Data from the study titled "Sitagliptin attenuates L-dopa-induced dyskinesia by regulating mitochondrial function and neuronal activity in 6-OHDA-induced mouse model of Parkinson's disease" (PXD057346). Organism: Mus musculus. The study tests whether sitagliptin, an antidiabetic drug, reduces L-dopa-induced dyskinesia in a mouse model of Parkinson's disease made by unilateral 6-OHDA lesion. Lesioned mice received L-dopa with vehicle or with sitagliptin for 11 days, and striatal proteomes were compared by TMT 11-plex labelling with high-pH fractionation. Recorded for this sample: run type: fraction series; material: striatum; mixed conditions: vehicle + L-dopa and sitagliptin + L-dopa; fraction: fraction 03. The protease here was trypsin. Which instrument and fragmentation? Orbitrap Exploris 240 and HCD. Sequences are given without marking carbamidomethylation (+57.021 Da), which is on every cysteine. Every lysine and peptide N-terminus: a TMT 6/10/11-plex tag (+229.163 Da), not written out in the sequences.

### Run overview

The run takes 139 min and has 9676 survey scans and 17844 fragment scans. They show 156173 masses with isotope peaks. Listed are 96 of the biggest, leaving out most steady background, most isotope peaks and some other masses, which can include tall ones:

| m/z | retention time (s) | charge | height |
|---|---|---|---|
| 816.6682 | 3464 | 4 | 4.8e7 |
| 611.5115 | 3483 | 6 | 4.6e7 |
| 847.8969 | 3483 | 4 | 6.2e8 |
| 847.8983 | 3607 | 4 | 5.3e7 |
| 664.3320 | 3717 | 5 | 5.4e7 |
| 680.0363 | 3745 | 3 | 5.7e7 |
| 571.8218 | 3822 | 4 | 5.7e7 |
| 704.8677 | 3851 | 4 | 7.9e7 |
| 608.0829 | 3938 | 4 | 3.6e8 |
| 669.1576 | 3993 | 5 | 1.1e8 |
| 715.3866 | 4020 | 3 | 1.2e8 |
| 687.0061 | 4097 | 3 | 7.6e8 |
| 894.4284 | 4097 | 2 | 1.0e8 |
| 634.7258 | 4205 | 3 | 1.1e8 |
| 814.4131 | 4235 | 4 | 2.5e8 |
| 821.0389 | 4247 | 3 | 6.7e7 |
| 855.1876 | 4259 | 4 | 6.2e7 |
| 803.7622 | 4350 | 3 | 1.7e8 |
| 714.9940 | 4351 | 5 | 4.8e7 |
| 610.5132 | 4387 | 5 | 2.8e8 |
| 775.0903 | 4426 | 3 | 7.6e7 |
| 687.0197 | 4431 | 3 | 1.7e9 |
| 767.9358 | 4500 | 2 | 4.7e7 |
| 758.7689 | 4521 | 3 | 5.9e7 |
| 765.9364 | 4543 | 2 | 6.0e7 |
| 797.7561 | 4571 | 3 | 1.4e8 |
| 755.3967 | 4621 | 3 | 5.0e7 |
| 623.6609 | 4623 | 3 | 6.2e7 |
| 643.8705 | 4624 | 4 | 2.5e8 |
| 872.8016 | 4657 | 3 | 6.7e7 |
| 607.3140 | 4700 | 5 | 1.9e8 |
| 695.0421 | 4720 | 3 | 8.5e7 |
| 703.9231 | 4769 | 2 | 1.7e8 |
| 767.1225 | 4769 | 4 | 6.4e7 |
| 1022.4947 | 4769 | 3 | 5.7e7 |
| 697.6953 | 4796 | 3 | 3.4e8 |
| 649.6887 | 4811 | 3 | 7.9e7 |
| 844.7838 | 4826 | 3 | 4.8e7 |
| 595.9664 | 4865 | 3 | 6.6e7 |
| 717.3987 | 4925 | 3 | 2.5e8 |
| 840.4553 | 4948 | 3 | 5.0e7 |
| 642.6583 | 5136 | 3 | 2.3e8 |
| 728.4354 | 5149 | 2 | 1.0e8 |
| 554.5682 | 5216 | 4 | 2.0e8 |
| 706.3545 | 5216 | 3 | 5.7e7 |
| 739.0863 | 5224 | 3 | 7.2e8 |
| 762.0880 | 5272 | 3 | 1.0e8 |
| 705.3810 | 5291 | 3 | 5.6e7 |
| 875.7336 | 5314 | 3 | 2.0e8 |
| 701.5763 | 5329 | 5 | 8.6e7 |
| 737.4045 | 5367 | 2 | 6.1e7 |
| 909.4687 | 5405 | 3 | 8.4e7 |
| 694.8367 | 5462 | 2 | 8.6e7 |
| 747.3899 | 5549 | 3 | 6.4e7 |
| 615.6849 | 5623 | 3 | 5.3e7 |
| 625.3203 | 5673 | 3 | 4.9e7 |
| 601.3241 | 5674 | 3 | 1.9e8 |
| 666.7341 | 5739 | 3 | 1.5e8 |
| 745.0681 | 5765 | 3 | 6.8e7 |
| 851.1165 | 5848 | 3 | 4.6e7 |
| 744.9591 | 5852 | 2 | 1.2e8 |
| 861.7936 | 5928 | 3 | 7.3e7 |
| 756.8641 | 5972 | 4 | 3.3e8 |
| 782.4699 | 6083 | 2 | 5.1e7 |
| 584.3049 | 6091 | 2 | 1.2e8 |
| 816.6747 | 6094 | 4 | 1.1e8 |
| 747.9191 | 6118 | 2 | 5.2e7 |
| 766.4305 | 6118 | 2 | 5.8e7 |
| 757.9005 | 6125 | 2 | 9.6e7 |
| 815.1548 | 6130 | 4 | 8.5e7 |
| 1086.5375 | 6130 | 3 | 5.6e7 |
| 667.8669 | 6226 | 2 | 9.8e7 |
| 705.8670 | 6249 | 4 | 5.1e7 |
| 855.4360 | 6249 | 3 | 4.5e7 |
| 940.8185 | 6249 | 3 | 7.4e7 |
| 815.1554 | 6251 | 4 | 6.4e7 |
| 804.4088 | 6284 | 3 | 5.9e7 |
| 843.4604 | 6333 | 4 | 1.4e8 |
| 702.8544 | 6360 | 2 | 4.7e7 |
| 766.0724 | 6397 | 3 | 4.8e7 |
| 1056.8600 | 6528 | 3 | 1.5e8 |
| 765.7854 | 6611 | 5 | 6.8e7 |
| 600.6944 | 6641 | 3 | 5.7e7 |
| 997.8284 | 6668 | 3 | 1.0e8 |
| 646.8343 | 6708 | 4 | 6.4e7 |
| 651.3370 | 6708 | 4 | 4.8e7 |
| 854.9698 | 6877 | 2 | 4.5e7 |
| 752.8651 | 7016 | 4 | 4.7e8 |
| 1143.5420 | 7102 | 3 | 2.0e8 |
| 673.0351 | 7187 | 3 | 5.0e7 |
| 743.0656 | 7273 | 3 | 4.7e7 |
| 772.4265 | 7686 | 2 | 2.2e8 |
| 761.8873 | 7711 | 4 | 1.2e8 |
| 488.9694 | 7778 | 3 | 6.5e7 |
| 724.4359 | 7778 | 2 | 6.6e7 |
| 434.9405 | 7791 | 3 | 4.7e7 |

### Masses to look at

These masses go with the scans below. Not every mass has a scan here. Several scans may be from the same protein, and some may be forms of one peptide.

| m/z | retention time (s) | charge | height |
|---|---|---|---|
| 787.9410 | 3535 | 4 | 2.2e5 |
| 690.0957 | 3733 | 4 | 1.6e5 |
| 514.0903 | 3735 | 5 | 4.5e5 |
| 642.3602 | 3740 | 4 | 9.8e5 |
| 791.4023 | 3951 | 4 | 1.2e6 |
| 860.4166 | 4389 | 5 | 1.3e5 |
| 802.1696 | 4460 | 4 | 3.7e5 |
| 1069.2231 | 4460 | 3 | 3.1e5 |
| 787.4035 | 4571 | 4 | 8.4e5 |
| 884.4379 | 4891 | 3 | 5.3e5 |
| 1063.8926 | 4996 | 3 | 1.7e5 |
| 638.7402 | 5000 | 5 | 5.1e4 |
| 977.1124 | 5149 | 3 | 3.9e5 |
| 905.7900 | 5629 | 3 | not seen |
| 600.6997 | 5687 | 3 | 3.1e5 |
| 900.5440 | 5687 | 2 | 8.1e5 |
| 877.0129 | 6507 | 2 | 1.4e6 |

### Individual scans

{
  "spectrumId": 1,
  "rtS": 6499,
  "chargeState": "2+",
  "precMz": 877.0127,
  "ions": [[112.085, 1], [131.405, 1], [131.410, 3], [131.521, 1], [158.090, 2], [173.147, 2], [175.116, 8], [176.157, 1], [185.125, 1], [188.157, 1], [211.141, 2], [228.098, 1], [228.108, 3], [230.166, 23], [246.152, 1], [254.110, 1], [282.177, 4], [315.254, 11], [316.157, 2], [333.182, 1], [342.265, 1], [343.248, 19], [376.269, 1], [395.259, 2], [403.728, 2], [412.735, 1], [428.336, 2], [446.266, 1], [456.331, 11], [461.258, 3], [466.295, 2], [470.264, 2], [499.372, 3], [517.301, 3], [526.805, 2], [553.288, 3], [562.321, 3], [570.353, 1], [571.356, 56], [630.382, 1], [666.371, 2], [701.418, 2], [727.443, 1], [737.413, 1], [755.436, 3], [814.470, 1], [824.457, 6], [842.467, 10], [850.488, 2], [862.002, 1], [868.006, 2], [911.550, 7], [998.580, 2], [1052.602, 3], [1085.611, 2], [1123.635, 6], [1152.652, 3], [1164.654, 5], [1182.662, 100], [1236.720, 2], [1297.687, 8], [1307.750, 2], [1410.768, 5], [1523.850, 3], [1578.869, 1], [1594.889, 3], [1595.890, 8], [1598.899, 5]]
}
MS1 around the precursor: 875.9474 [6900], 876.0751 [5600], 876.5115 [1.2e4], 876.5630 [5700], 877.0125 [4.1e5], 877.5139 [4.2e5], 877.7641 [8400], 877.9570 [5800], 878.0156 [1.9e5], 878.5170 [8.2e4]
Proposed peptide: LLDPSSPLALALSAR (very strong)
Identified fragments: imm R-17 112.085, y1-17 158.090, y1 175.116, int. LA 185.125, int. PL 211.141, intact tag 230.166, y2 246.152, int. PLA 282.177, a1 315.254, y3-17 316.157, y3 333.182, b1 343.248, int. PLAL 395.259, a2 428.336, y4 446.266, b2 456.331, int. PLALA 466.295, y5 517.301, int. PSSPLA 553.288, b3 571.356, y6 630.382, y7 701.418, a5 727.443, b5 755.436, a6 814.470, b6-18 824.457, b6 842.467, precursor-18^2+ 868.006, y9 911.550, y10 998.580, b8 1052.602, y11 1085.611, b9 1123.635, y12-18 1164.654, y12 1182.662, b10 1236.720, y13 1297.687, b11 1307.750, y14 1410.768

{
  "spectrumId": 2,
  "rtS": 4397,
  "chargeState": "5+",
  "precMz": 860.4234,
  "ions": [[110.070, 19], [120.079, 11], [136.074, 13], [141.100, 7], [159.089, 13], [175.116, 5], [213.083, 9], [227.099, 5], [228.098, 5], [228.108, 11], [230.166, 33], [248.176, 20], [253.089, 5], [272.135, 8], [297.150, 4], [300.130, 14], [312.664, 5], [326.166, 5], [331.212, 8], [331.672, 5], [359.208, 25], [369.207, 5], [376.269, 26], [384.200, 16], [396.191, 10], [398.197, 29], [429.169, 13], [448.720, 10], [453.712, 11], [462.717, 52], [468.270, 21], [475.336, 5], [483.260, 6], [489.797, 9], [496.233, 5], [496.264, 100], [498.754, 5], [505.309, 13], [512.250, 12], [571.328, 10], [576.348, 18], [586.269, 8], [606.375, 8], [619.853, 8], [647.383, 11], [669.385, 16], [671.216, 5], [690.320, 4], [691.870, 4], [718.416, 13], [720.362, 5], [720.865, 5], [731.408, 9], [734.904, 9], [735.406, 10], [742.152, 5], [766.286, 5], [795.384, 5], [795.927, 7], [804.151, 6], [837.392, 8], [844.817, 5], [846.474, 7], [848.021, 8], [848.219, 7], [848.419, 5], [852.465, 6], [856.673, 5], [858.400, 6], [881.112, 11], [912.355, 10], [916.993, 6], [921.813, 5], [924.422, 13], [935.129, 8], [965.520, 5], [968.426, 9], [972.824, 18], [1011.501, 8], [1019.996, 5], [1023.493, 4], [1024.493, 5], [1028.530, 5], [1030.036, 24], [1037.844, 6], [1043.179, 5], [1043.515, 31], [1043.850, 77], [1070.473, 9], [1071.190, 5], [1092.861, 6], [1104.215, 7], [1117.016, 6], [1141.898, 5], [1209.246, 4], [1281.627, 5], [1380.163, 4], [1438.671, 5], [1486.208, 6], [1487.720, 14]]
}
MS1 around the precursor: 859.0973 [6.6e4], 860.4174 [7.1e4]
Proposed peptide: EHPW(ox)EVM(ox)PDLYFYRDPEEIEKEEQAAAEK (very weak)
Identified fragments: imm H 110.070, imm F 120.079, imm Y 136.074, imm W 159.089, int. PD 213.083, int. PE 227.099, intact tag 230.166, int. PW(ox)-28 272.135, int. PW(ox) 300.130, int. PDL 326.166, a1 331.212, b1 359.208, y1 376.269, b4^2+ 398.197, int. PW(ox)E 429.169, b5-18^2+ 453.712, b5^2+ 462.717, a2 468.270, b2 496.264, y2 505.309, b6^2+ 512.250, y3 576.348, y4 647.383, y5 718.416, y9^2+ 731.408, b4 795.384, y10^2+ 795.927, y6 846.474, y11^2+ 852.465, y12^2+ 916.993, b5 924.422, y19^3+ 935.129, y20^3+ 972.824, b6 1023.493, b6 isotope 1024.493, y14^2+ 1030.036, y22^3+ 1043.515, y22^3+ isotope 1043.850

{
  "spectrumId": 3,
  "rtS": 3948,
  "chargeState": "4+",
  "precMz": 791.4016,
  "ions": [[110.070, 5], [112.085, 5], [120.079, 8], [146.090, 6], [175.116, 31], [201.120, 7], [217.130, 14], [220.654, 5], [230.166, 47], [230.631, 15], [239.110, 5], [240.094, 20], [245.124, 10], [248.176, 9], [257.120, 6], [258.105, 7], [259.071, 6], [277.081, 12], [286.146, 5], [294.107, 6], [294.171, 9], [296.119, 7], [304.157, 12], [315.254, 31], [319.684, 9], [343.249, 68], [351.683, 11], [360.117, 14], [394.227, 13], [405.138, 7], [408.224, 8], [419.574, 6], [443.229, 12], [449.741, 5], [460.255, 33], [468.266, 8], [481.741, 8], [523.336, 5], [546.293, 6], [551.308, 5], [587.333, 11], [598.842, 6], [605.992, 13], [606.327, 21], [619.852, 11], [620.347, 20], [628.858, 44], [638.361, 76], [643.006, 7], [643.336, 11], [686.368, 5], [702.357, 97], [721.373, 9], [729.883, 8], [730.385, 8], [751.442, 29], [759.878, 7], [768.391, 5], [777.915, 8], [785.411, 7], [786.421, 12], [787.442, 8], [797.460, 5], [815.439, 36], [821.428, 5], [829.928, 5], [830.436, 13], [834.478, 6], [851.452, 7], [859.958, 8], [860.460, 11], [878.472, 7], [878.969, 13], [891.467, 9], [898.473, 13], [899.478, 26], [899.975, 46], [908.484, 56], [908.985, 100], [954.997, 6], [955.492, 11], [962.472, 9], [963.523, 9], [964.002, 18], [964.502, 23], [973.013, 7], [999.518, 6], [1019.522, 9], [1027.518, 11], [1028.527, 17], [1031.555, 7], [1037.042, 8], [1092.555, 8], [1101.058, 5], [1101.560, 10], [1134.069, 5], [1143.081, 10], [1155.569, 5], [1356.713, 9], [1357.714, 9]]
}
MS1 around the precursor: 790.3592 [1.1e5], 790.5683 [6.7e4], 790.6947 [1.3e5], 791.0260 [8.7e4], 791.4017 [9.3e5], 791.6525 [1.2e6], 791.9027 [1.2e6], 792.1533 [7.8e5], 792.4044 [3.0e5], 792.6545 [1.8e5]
Proposed peptide: IPM(ox)DIM(ox)EQQPFLSDNKPLDRER (very strong)
Identified fragments: imm R-17 112.085, imm F 120.079, y1 175.116, int. LS 201.120, int. PF-28 217.130, intact tag 230.166, y3^2+ 230.631, int. EQ-18 240.094, int. PF 245.124, int. QQ 257.120, int. EQ 258.105, int. M(ox)E-18 259.071, int. M(ox)E 277.081, y2-18 286.146, y2 304.157, a1 315.254, b1 343.249, int. PM(ox)D 360.117, int. M(ox)EQ 405.138, y8^3+ 419.574, y3-17 443.229, y3 460.255, b3-64 523.336, b3 587.333, y13^3+ 605.992, y13^3+ isotope 606.327, y8-18^2+ 619.852, y8-17^2+ 620.347, y8^2+ 628.858, b4-64 638.361, y9^2+ 686.368, b4 702.357, y10-17^2+ 721.373, y10^2+ 729.883, y10^2+ isotope 730.385, b5-64 751.442, y6-17 768.391, y11-17^2+ 777.915, y6 785.411, y11^2+ 786.421, a5 787.442, b5 815.439, y12-17^2+ 851.452, y12^2+ 859.958, y12^2+ isotope 860.460, b6-64 898.473, y13-18^2+ 899.478, y13-17^2+ 899.975, y13^2+ 908.484, y13^2+ isotope 908.985, b6 962.472, y14-17^2+ 964.002, y14-17^2+ isotope 964.502, b7-64 1027.518, y16-17^2+ 1092.555, y16^2+ 1101.058, y16^2+ isotope 1101.560, b8-64 1155.569

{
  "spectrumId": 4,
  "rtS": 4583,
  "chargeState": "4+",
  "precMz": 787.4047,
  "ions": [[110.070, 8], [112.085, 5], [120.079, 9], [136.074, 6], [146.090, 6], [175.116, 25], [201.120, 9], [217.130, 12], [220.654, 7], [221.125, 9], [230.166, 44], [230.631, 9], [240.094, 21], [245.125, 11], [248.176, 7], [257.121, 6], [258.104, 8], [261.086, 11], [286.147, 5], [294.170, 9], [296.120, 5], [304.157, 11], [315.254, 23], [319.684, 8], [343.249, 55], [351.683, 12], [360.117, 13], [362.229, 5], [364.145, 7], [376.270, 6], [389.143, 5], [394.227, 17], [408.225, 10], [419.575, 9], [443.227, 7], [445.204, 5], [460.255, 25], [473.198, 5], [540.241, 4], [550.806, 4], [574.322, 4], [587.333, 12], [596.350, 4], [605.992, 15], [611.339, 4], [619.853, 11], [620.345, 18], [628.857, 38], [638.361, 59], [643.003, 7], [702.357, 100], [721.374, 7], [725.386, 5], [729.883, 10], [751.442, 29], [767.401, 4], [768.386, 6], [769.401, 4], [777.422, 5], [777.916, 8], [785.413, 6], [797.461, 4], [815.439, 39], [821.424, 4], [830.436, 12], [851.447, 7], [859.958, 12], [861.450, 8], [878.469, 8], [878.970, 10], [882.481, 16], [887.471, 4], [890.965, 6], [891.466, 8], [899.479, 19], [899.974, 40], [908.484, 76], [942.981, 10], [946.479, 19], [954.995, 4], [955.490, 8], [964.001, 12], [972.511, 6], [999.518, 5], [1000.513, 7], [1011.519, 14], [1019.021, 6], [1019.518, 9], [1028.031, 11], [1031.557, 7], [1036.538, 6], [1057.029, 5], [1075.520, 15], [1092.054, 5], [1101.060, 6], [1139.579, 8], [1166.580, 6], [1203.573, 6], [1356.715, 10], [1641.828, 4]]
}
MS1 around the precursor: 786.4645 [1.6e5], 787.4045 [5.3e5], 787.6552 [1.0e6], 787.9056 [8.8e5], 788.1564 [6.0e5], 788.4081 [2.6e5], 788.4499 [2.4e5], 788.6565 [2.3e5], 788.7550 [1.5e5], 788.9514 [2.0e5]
Against scan 3, this peptide measures about 15.99 Da lighter. Shared peaks include scan 3's y6, y8^2+, y8^3+, y10^2+, y12^2+, y13^2+, y13^3+ and y16^2+. Shifted by that mass: scan 3's b6 to 946.479.
Proposed peptide: IPM(ox)DIMEQQPFLSDNKPLDRER (very strong)
Identified fragments: imm R-17 112.085, imm F 120.079, y1 175.116, int. LS 201.120, int. PF-28 217.130, intact tag 230.166, y3^2+ 230.631, int. EQ-18 240.094, int. PF 245.125, int. QQ 257.121, int. EQ 258.104, int. ME 261.086, y2-18 286.147, y2 304.157, a1 315.254, b1 343.249, int. PM(ox)D 360.117, int. MEQ 389.143, y8^3+ 419.575, y3-17 443.227, y3 460.255, int. PM(ox)DI 473.198, b3 587.333, y13^3+ 605.992, y8-18^2+ 619.853, y8-17^2+ 620.345, y8^2+ 628.857, b4-64 638.361, b4 702.357, y10-17^2+ 721.374, y10^2+ 729.883, b5-64 751.442, y6-18 767.401, y6-17 768.386, y11-18^2+ 777.422, y11-17^2+ 777.916, y6 785.413, b5 815.439, y12-17^2+ 851.447, y12^2+ 859.958, b6-64 882.481, y13-18^2+ 899.479, y13-17^2+ 899.974, y13^2+ 908.484, b6 946.479, y14-17^2+ 964.001, y14^2+ 972.511, b7-64 1011.519, y15-17^2+ 1028.031, y15^2+ 1036.538, b7 1075.520, y16-18^2+ 1092.054, y16^2+ 1101.060, b8-64 1139.579, y17^2+ 1166.580, b8 1203.573

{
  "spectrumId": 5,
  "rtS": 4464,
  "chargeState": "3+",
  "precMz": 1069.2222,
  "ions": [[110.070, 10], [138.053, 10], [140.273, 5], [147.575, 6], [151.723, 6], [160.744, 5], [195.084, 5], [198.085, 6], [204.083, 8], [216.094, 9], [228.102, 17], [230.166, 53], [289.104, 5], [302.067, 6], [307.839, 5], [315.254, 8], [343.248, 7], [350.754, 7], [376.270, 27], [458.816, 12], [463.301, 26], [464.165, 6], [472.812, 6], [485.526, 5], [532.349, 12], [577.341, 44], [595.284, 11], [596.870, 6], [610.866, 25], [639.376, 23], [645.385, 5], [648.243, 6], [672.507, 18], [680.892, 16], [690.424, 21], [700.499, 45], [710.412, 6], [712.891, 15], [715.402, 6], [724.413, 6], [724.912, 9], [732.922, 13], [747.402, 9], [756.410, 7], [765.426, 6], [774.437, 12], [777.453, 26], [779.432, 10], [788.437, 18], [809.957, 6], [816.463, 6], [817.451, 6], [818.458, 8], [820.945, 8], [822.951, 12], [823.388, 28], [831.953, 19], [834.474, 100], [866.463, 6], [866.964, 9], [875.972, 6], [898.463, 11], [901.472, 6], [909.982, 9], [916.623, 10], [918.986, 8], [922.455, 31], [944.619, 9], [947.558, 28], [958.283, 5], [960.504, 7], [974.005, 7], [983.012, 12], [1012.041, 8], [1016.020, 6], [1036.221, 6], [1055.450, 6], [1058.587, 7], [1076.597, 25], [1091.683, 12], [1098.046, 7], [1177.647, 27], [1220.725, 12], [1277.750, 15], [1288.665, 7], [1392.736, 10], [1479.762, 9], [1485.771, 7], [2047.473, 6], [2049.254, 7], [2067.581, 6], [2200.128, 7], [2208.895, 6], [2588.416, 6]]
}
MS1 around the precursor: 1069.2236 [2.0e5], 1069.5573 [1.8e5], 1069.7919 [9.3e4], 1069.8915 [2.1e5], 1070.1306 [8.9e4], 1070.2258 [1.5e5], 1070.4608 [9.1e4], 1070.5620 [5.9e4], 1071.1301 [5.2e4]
Proposed peptide: LKPFFEGM(ox)SQSSSQTEIGSLNSK (very strong)
Identified fragments: int. SQ-18 198.085, int. SQ 216.094, intact tag 230.166, a1 315.254, b1 343.248, b2^2+ 350.754, y1 376.270, y2 463.301, b4^2+ 472.812, y3 577.341, b6^2+ 610.866, b7^2+ 639.376, a2 672.507, y4 690.424, b2 700.499, b8^2+ 712.891, b9-18^2+ 747.402, b9^2+ 756.410, y5 777.453, y6-18 816.463, y6-17 817.451, y6 834.474, b12-18^2+ 898.463, a4 916.623, b4 944.619, y7 947.558, y8-18 1058.587, y8 1076.597, b5 1091.683, y9 1177.647, b6 1220.725, b7 1277.750, y10-17 1288.665, y11 1392.736, y12 1479.762

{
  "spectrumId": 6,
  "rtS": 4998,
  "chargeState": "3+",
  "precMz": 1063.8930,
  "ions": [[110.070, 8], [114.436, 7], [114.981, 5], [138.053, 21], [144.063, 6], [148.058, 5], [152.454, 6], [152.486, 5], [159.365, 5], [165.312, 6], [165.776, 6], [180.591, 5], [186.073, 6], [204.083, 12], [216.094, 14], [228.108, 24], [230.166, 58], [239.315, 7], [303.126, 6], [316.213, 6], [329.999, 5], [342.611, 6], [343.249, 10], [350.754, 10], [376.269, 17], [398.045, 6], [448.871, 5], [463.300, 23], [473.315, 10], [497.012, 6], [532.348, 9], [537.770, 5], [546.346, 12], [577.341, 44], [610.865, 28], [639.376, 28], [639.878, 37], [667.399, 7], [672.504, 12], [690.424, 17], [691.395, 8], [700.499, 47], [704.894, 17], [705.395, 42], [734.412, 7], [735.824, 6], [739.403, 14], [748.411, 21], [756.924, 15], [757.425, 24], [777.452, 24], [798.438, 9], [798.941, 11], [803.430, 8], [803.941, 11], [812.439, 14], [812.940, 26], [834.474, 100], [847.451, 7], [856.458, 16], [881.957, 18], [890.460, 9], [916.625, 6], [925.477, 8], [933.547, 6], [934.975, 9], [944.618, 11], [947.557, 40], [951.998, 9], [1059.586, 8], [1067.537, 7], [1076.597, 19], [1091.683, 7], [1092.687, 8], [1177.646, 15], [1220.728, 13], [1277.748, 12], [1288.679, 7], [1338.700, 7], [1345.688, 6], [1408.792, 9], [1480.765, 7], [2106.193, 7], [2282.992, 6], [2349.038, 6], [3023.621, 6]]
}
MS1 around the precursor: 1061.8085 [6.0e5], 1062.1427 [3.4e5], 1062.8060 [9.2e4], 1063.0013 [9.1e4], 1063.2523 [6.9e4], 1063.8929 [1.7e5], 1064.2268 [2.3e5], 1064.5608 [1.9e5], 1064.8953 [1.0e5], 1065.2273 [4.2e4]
Compared with scan 5, this peptide measures about 15.99 Da lighter. Recurring here: scan 5's y2, y3, y4, y5, y6, y7, y8 and y9. Shifted by that mass, divided by the ion's charge: scan 5's b8^2+ to 704.894, b9^2+ to 748.411.
Proposed peptide: LKPFFEGMSQSSSQTEIGSLNSK (very strong)
Identified fragments: int. SQ 216.094, intact tag 230.166, int. SQS 303.126, b1 343.249, b2^2+ 350.754, y1 376.269, y2 463.300, b5^2+ 546.346, y3 577.341, b6^2+ 610.865, b7^2+ 639.376, b7^2+ isotope 639.878, a2 672.504, y4 690.424, b2 700.499, b8^2+ 704.894, b9-18^2+ 739.403, b9^2+ 748.411, y5 777.452, b10-18^2+ 803.430, b10^2+ 812.439, b10^2+ isotope 812.940, y6 834.474, b12-18^2+ 890.460, a4 916.625, b4 944.618, y7 947.557, y8 1076.597, b5 1091.683, b5 isotope 1092.687, y9 1177.646, b6 1220.728, b7 1277.748, y10-17 1288.679, b8 1408.792

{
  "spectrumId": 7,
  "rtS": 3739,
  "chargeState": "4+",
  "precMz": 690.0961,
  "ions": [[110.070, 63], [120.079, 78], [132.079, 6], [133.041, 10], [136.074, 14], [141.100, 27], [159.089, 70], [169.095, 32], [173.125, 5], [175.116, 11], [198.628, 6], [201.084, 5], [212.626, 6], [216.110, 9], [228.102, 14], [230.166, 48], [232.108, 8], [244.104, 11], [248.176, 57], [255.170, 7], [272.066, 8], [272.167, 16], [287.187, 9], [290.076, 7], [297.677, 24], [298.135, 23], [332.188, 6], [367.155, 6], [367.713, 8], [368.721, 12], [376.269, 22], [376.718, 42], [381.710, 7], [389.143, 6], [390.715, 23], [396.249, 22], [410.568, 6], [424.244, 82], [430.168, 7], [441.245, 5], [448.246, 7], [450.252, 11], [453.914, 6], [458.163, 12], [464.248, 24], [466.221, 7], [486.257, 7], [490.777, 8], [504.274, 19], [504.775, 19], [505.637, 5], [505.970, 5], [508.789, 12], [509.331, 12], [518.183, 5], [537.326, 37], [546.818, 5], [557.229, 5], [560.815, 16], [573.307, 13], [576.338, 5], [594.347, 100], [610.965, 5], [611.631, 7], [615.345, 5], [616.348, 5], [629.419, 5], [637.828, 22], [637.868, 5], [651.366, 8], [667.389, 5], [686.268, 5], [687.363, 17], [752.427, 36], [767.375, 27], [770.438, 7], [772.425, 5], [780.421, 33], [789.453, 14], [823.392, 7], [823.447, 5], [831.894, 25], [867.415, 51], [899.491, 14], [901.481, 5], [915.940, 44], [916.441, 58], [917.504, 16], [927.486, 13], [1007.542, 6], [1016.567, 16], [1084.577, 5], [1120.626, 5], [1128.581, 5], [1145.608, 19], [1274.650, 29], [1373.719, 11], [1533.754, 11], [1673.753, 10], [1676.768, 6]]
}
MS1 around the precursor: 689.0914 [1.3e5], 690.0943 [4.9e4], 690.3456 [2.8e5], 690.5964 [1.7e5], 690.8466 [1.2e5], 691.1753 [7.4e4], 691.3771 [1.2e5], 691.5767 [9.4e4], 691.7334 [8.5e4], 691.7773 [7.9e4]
Proposed peptide: GHIGWFPAECVEEVQCKPR (very strong)
Identified fragments: imm H 110.070, imm F 120.079, imm C(cam) 133.041, int. PA-28 141.100, imm W 159.089, int. PA 169.095, y1 175.116, int. AE 201.084, b2^2+ 212.626, int. GW-28 216.110, intact tag 230.166, int. GW 244.104, int. EC-18 272.066, y2 272.167, b1 287.187, int. EC 290.076, b4^2+ 297.677, int. PAE 298.135, b5-18^2+ 381.710, int. ECV 389.143, b5^2+ 390.715, a2 396.249, b2 424.244, int. PAEC 458.163, b6^2+ 464.248, y6^2+ 508.789, a3 509.331, int. ECVE 518.183, b3 537.326, int. PAECV 557.229, y7^2+ 573.307, b4-18 576.338, b4 594.347, y13^3+ 610.965, y3 629.419, y8^2+ 637.828, int. PAECVE 686.268, y9^2+ 687.363, a5 752.427, y10^2+ 767.375, y4-17 772.425, b5 780.421, y4 789.453, y11^2+ 831.894, y12^2+ 867.415, a6 899.491, y13^2+ 915.940, y13^2+ isotope 916.441, y5 917.504, b6 927.486, y6 1016.567, y7-17 1128.581, y7 1145.608, y8 1274.650, y9 1373.719, y10 1533.754

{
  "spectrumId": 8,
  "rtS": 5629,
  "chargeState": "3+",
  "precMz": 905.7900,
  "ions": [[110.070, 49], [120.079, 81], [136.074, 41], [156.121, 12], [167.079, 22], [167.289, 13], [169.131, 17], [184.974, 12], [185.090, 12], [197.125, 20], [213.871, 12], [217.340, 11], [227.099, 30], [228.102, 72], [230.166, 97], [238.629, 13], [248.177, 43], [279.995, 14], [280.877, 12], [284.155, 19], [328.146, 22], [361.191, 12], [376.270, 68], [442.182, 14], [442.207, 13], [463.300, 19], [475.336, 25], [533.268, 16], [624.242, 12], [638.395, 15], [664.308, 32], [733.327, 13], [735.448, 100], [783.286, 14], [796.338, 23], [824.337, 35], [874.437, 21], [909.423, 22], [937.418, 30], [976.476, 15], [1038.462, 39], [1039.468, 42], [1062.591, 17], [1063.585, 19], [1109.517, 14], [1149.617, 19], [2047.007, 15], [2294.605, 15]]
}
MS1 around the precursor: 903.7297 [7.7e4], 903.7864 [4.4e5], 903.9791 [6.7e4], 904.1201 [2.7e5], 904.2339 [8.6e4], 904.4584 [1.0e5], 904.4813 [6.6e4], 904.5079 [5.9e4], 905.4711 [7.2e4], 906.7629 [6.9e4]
Proposed peptide: ESSMCLTPSFPVSPETPYVK as its M+1 isotope (very strong)
Identified fragments: imm F 120.079, imm Y 136.074, intact tag 230.166, int. PVS 284.155, int. PET 328.146, y1 376.270, y2 475.336, b3 533.268, y3 638.395, b4 664.308, y4 735.448, a5 796.338, b5 824.337, a6 909.423, b6 937.418, b7 1038.462, b7 isotope 1039.468, y7 1062.591, y7 isotope 1063.585, y8 1149.617

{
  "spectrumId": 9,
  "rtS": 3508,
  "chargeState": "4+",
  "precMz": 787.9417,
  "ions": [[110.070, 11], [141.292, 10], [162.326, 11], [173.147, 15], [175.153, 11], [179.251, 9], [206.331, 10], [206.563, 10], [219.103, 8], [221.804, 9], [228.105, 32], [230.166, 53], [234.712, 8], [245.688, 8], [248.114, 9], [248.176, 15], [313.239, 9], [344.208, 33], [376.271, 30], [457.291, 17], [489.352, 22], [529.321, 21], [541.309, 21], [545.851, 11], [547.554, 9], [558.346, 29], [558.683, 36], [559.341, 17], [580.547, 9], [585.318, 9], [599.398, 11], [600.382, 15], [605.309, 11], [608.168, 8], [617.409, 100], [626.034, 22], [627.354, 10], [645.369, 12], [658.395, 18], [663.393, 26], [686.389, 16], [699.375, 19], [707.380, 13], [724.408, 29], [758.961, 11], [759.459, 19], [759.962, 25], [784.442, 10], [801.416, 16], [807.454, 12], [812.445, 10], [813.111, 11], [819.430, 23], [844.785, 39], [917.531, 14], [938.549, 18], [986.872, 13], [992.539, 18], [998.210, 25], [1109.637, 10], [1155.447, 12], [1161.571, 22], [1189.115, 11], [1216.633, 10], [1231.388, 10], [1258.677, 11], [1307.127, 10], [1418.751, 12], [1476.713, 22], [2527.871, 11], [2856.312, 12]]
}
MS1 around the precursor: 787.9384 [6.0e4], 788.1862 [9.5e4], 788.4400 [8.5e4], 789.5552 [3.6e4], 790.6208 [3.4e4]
Proposed peptide: NLTSSSLNDISDKPEKDQLK (very strong)
Identified fragments: intact tag 230.166, b1 344.208, y1 376.271, b2 457.291, y2 489.352, b3-17 541.309, y3-18 599.398, y3-17 600.382, y3 617.409, b4-18 627.354, b4 645.369, y7^2+ 658.395, y11^3+ 663.393, int. DKPE 699.375, b6-18 801.416, b6 819.430, b17^3+ 844.785, b9 1161.571, b12 1476.713

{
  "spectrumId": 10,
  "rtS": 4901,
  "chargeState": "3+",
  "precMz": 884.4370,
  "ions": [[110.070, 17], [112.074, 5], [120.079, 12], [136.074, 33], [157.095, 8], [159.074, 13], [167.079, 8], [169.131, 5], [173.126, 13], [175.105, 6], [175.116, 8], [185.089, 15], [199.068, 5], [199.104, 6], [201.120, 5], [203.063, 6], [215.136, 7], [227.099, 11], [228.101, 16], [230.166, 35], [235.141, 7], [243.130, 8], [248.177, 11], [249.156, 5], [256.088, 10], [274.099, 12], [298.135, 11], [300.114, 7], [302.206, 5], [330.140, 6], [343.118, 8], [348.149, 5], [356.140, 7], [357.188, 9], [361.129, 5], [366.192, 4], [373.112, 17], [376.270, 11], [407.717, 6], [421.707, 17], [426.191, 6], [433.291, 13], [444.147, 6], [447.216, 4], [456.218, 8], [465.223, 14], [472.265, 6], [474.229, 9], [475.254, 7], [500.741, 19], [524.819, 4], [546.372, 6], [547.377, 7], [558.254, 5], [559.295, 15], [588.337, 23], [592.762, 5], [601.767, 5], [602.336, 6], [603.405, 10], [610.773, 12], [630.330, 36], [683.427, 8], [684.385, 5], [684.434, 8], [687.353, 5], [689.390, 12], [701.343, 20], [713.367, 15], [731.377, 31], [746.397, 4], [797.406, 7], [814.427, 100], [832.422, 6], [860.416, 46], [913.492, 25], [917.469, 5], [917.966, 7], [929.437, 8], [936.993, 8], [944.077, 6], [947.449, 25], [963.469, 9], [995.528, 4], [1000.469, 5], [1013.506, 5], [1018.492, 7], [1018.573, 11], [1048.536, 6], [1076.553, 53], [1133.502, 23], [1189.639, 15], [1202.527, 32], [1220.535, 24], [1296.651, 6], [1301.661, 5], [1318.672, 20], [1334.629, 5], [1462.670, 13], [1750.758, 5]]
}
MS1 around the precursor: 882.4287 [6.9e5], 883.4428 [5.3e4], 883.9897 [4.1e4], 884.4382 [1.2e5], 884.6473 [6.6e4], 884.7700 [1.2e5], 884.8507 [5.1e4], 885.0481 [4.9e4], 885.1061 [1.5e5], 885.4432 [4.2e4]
Proposed peptide: QNSATESADSIEIYVPEAQTRL (very strong)
Identified fragments: imm Y 136.074, int. SA 159.074, int. SI-28 173.126, int. PE-28 199.104, int. SI 201.120, int. DS 203.063, int. IE-28 215.136, int. PE 227.099, intact tag 230.166, int. IE 243.130, int. SAD-18 256.088, int. SAD 274.099, int. PEA 298.135, int. SADS 361.129, y7^2+ 407.717, int. PEAQ 426.191, b2 472.265, b3 559.295, y5 588.337, a4 602.336, b4 630.330, b5-18 713.367, b5 731.377, y7-17 797.406, y7 814.427, a6 832.422, b6 860.416, y8 913.492, b7-18 929.437, b7 947.449, b8-18 1000.469, b8 1018.492, y9 1076.553, b9 1133.502, y10 1189.639, b10-18 1202.527, b10 1220.535, y11-17 1301.661, y11 1318.672, b12 1462.670

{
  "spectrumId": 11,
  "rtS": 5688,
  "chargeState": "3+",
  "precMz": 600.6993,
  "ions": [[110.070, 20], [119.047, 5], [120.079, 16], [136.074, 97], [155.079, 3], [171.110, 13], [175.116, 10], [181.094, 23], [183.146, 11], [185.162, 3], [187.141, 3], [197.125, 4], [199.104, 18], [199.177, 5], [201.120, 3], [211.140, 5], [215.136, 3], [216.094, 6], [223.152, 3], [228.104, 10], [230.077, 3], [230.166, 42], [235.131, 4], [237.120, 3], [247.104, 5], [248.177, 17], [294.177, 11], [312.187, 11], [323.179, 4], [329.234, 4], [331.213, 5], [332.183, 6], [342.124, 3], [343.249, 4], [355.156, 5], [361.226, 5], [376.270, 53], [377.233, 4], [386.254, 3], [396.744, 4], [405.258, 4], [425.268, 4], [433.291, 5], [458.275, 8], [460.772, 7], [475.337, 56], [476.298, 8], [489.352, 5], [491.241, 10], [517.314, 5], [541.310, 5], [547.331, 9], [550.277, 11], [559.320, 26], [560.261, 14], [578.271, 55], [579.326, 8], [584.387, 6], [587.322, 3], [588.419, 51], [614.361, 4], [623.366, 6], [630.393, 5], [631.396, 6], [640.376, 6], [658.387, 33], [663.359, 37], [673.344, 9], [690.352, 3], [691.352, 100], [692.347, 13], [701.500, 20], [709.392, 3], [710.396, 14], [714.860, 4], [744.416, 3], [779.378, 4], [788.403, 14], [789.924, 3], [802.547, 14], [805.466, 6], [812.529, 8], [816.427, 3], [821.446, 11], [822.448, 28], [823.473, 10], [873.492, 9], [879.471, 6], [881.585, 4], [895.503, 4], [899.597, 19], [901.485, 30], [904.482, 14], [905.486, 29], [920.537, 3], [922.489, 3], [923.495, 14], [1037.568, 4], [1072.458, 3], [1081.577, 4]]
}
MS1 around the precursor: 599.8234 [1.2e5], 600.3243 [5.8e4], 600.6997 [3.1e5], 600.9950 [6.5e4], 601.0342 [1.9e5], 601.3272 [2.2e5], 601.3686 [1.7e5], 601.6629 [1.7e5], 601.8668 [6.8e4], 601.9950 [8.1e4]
Proposed peptide: TCSIPIPTIIVK (very strong)
Identified fragments: intact tag 230.166, int. IPT-18 294.177, int. IPT 312.187, b1 331.213, y1 376.270, int. IPTI 425.268, y2 475.337, b2 491.241, a3 550.277, b3-18 560.261, b3 578.271, y3 588.419, a4 663.359, b4-18 673.344, b4 691.352, y4 701.500, b5 788.403, y5 802.547, a6 873.492, y6-18 881.585, y6 899.597, b6 901.485, b8-18 1081.577

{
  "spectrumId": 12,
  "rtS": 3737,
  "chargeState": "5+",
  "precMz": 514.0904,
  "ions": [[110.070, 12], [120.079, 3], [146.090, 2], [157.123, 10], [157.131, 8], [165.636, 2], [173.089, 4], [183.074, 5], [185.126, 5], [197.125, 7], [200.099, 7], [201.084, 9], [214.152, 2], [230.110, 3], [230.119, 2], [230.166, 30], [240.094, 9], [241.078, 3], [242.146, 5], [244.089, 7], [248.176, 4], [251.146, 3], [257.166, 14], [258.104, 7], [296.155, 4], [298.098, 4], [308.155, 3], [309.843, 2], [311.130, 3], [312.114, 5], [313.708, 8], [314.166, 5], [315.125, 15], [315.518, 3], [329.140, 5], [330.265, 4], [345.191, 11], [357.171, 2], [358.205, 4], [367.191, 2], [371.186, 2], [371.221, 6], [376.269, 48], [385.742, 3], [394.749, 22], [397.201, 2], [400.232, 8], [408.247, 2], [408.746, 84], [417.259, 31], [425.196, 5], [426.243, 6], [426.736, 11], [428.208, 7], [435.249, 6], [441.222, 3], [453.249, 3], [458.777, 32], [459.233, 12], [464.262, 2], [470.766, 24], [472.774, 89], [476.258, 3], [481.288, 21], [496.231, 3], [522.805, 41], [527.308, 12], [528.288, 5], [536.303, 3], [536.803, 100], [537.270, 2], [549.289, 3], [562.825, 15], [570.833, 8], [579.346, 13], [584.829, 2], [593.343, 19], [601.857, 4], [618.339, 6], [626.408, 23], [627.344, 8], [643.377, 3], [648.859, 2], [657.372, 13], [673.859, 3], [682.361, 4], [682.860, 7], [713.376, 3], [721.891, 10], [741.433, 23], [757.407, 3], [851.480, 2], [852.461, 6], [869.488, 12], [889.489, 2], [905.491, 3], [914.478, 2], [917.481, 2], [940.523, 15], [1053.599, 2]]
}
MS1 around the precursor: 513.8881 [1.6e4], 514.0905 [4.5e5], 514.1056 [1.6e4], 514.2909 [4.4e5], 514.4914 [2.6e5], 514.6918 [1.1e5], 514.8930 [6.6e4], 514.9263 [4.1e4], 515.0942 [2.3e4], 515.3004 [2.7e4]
Proposed peptide: DNKQQLQEALAQDLHK (very strong)
Identified fragments: imm H 110.070, int. AL-28 157.131, int. EA-28 173.089, int. EA-18 183.074, int. AL 185.126, int. AQ 200.099, int. EA 201.084, int. QL-28 214.152, int. QE-28 230.110, intact tag 230.166, int. QE-18 240.094, int. QL 242.146, int. QD 244.089, int. LH 251.146, y2^2+ 257.166, int. QE 258.104, int. EAL-18 296.155, int. QEA-18 311.130, y3^2+ 313.708, int. EAL 314.166, int. AQD 315.125, int. QEA 329.140, b1 345.191, int. QDL 357.171, int. LQE 371.186, y4^2+ 371.221, y1 376.269, b3-17^2+ 400.232, b3^2+ 408.746, y5-18^2+ 426.243, y5-17^2+ 426.736, int. LAQD 428.208, y5^2+ 435.249, b2-18 441.222, b2 459.233, b4-17^2+ 464.262, y6^2+ 470.766, b4^2+ 472.774, y7^2+ 527.308, b5-17^2+ 528.288, b5^2+ 536.803, y8^2+ 562.825, b6-17^2+ 584.829, b6^2+ 593.343, y9-18^2+ 618.339, y3 626.408, y9^2+ 627.344, b7-17^2+ 648.859, b7^2+ 657.372, y10-17^2+ 682.860, b8-17^2+ 713.376, b8^2+ 721.891, y4 741.433, b9^2+ 757.407, y5-18 851.480, y5-17 852.461, y5 869.488, y6 940.523, y7 1053.599

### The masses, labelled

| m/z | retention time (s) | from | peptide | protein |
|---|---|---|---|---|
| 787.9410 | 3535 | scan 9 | NLTSSSLNDISDKPEKDQLK | Slc4a4 |
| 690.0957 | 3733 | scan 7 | GHIGWFPAECVEEVQCKPR | Shank2 |
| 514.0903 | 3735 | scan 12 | DNKQQLQEALAQDLHK | Aldh3b1 |
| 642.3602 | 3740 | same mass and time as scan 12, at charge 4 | DNKQQLQEALAQDLHK | Aldh3b1 |
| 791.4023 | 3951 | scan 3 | IPM(ox)DIM(ox)EQQPFLSDNKPLDRER | Slc4a4 |
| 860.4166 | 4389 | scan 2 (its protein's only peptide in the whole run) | EHPW(ox)EVM(ox)PDLYFYRDPEEIEKEEQAAAEK (only a guess) | Rpsa, if the peptide is right (rests on one peptide) |
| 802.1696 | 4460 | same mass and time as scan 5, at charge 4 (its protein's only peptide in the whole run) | LKPFFEGM(ox)SQSSSQTEIGSLNSK | Pacs1 (rests on one peptide) |
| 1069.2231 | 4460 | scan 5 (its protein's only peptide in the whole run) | LKPFFEGM(ox)SQSSSQTEIGSLNSK | Pacs1 (rests on one peptide) |
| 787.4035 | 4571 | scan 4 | IPM(ox)DIMEQQPFLSDNKPLDRER | Slc4a4 |
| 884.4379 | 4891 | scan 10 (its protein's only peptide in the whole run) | QNSATESADSIEIYVPEAQTRL | Dlgap4 (rests on one peptide) |
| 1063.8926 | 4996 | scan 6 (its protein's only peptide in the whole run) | LKPFFEGMSQSSSQTEIGSLNSK | Pacs1 (rests on one peptide) |
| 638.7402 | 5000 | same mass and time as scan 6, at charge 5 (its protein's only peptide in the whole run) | LKPFFEGMSQSSSQTEIGSLNSK | Pacs1 (rests on one peptide) |
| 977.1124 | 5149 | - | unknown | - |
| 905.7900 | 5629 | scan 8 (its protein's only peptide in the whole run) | ESSMCLTPSFPVSPETPYVK as its M+1 isotope | Tns3 (rests on one peptide) |
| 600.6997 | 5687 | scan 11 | TCSIPIPTIIVK | Shank2 |
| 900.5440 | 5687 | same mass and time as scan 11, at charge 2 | TCSIPIPTIIVK | Shank2 |
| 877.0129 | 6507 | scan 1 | LLDPSSPLALALSAR | Shank2 |

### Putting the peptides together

- Scans 1, 7 and 11: 3 peptides of SH3 and multiple ankyrin repeat domains protein 2 (Shank2, Q80Z38). These scans cover residues 191-209, 652-663 and 834-848 of its 1476 residues.
- Scans 3, 4 and 9: 2 peptides of Electrogenic sodium bicarbonate cotransporter 1 (Slc4a4, O88343). These scans cover residues 252-271 and 1047-1068 of its 1079 residues.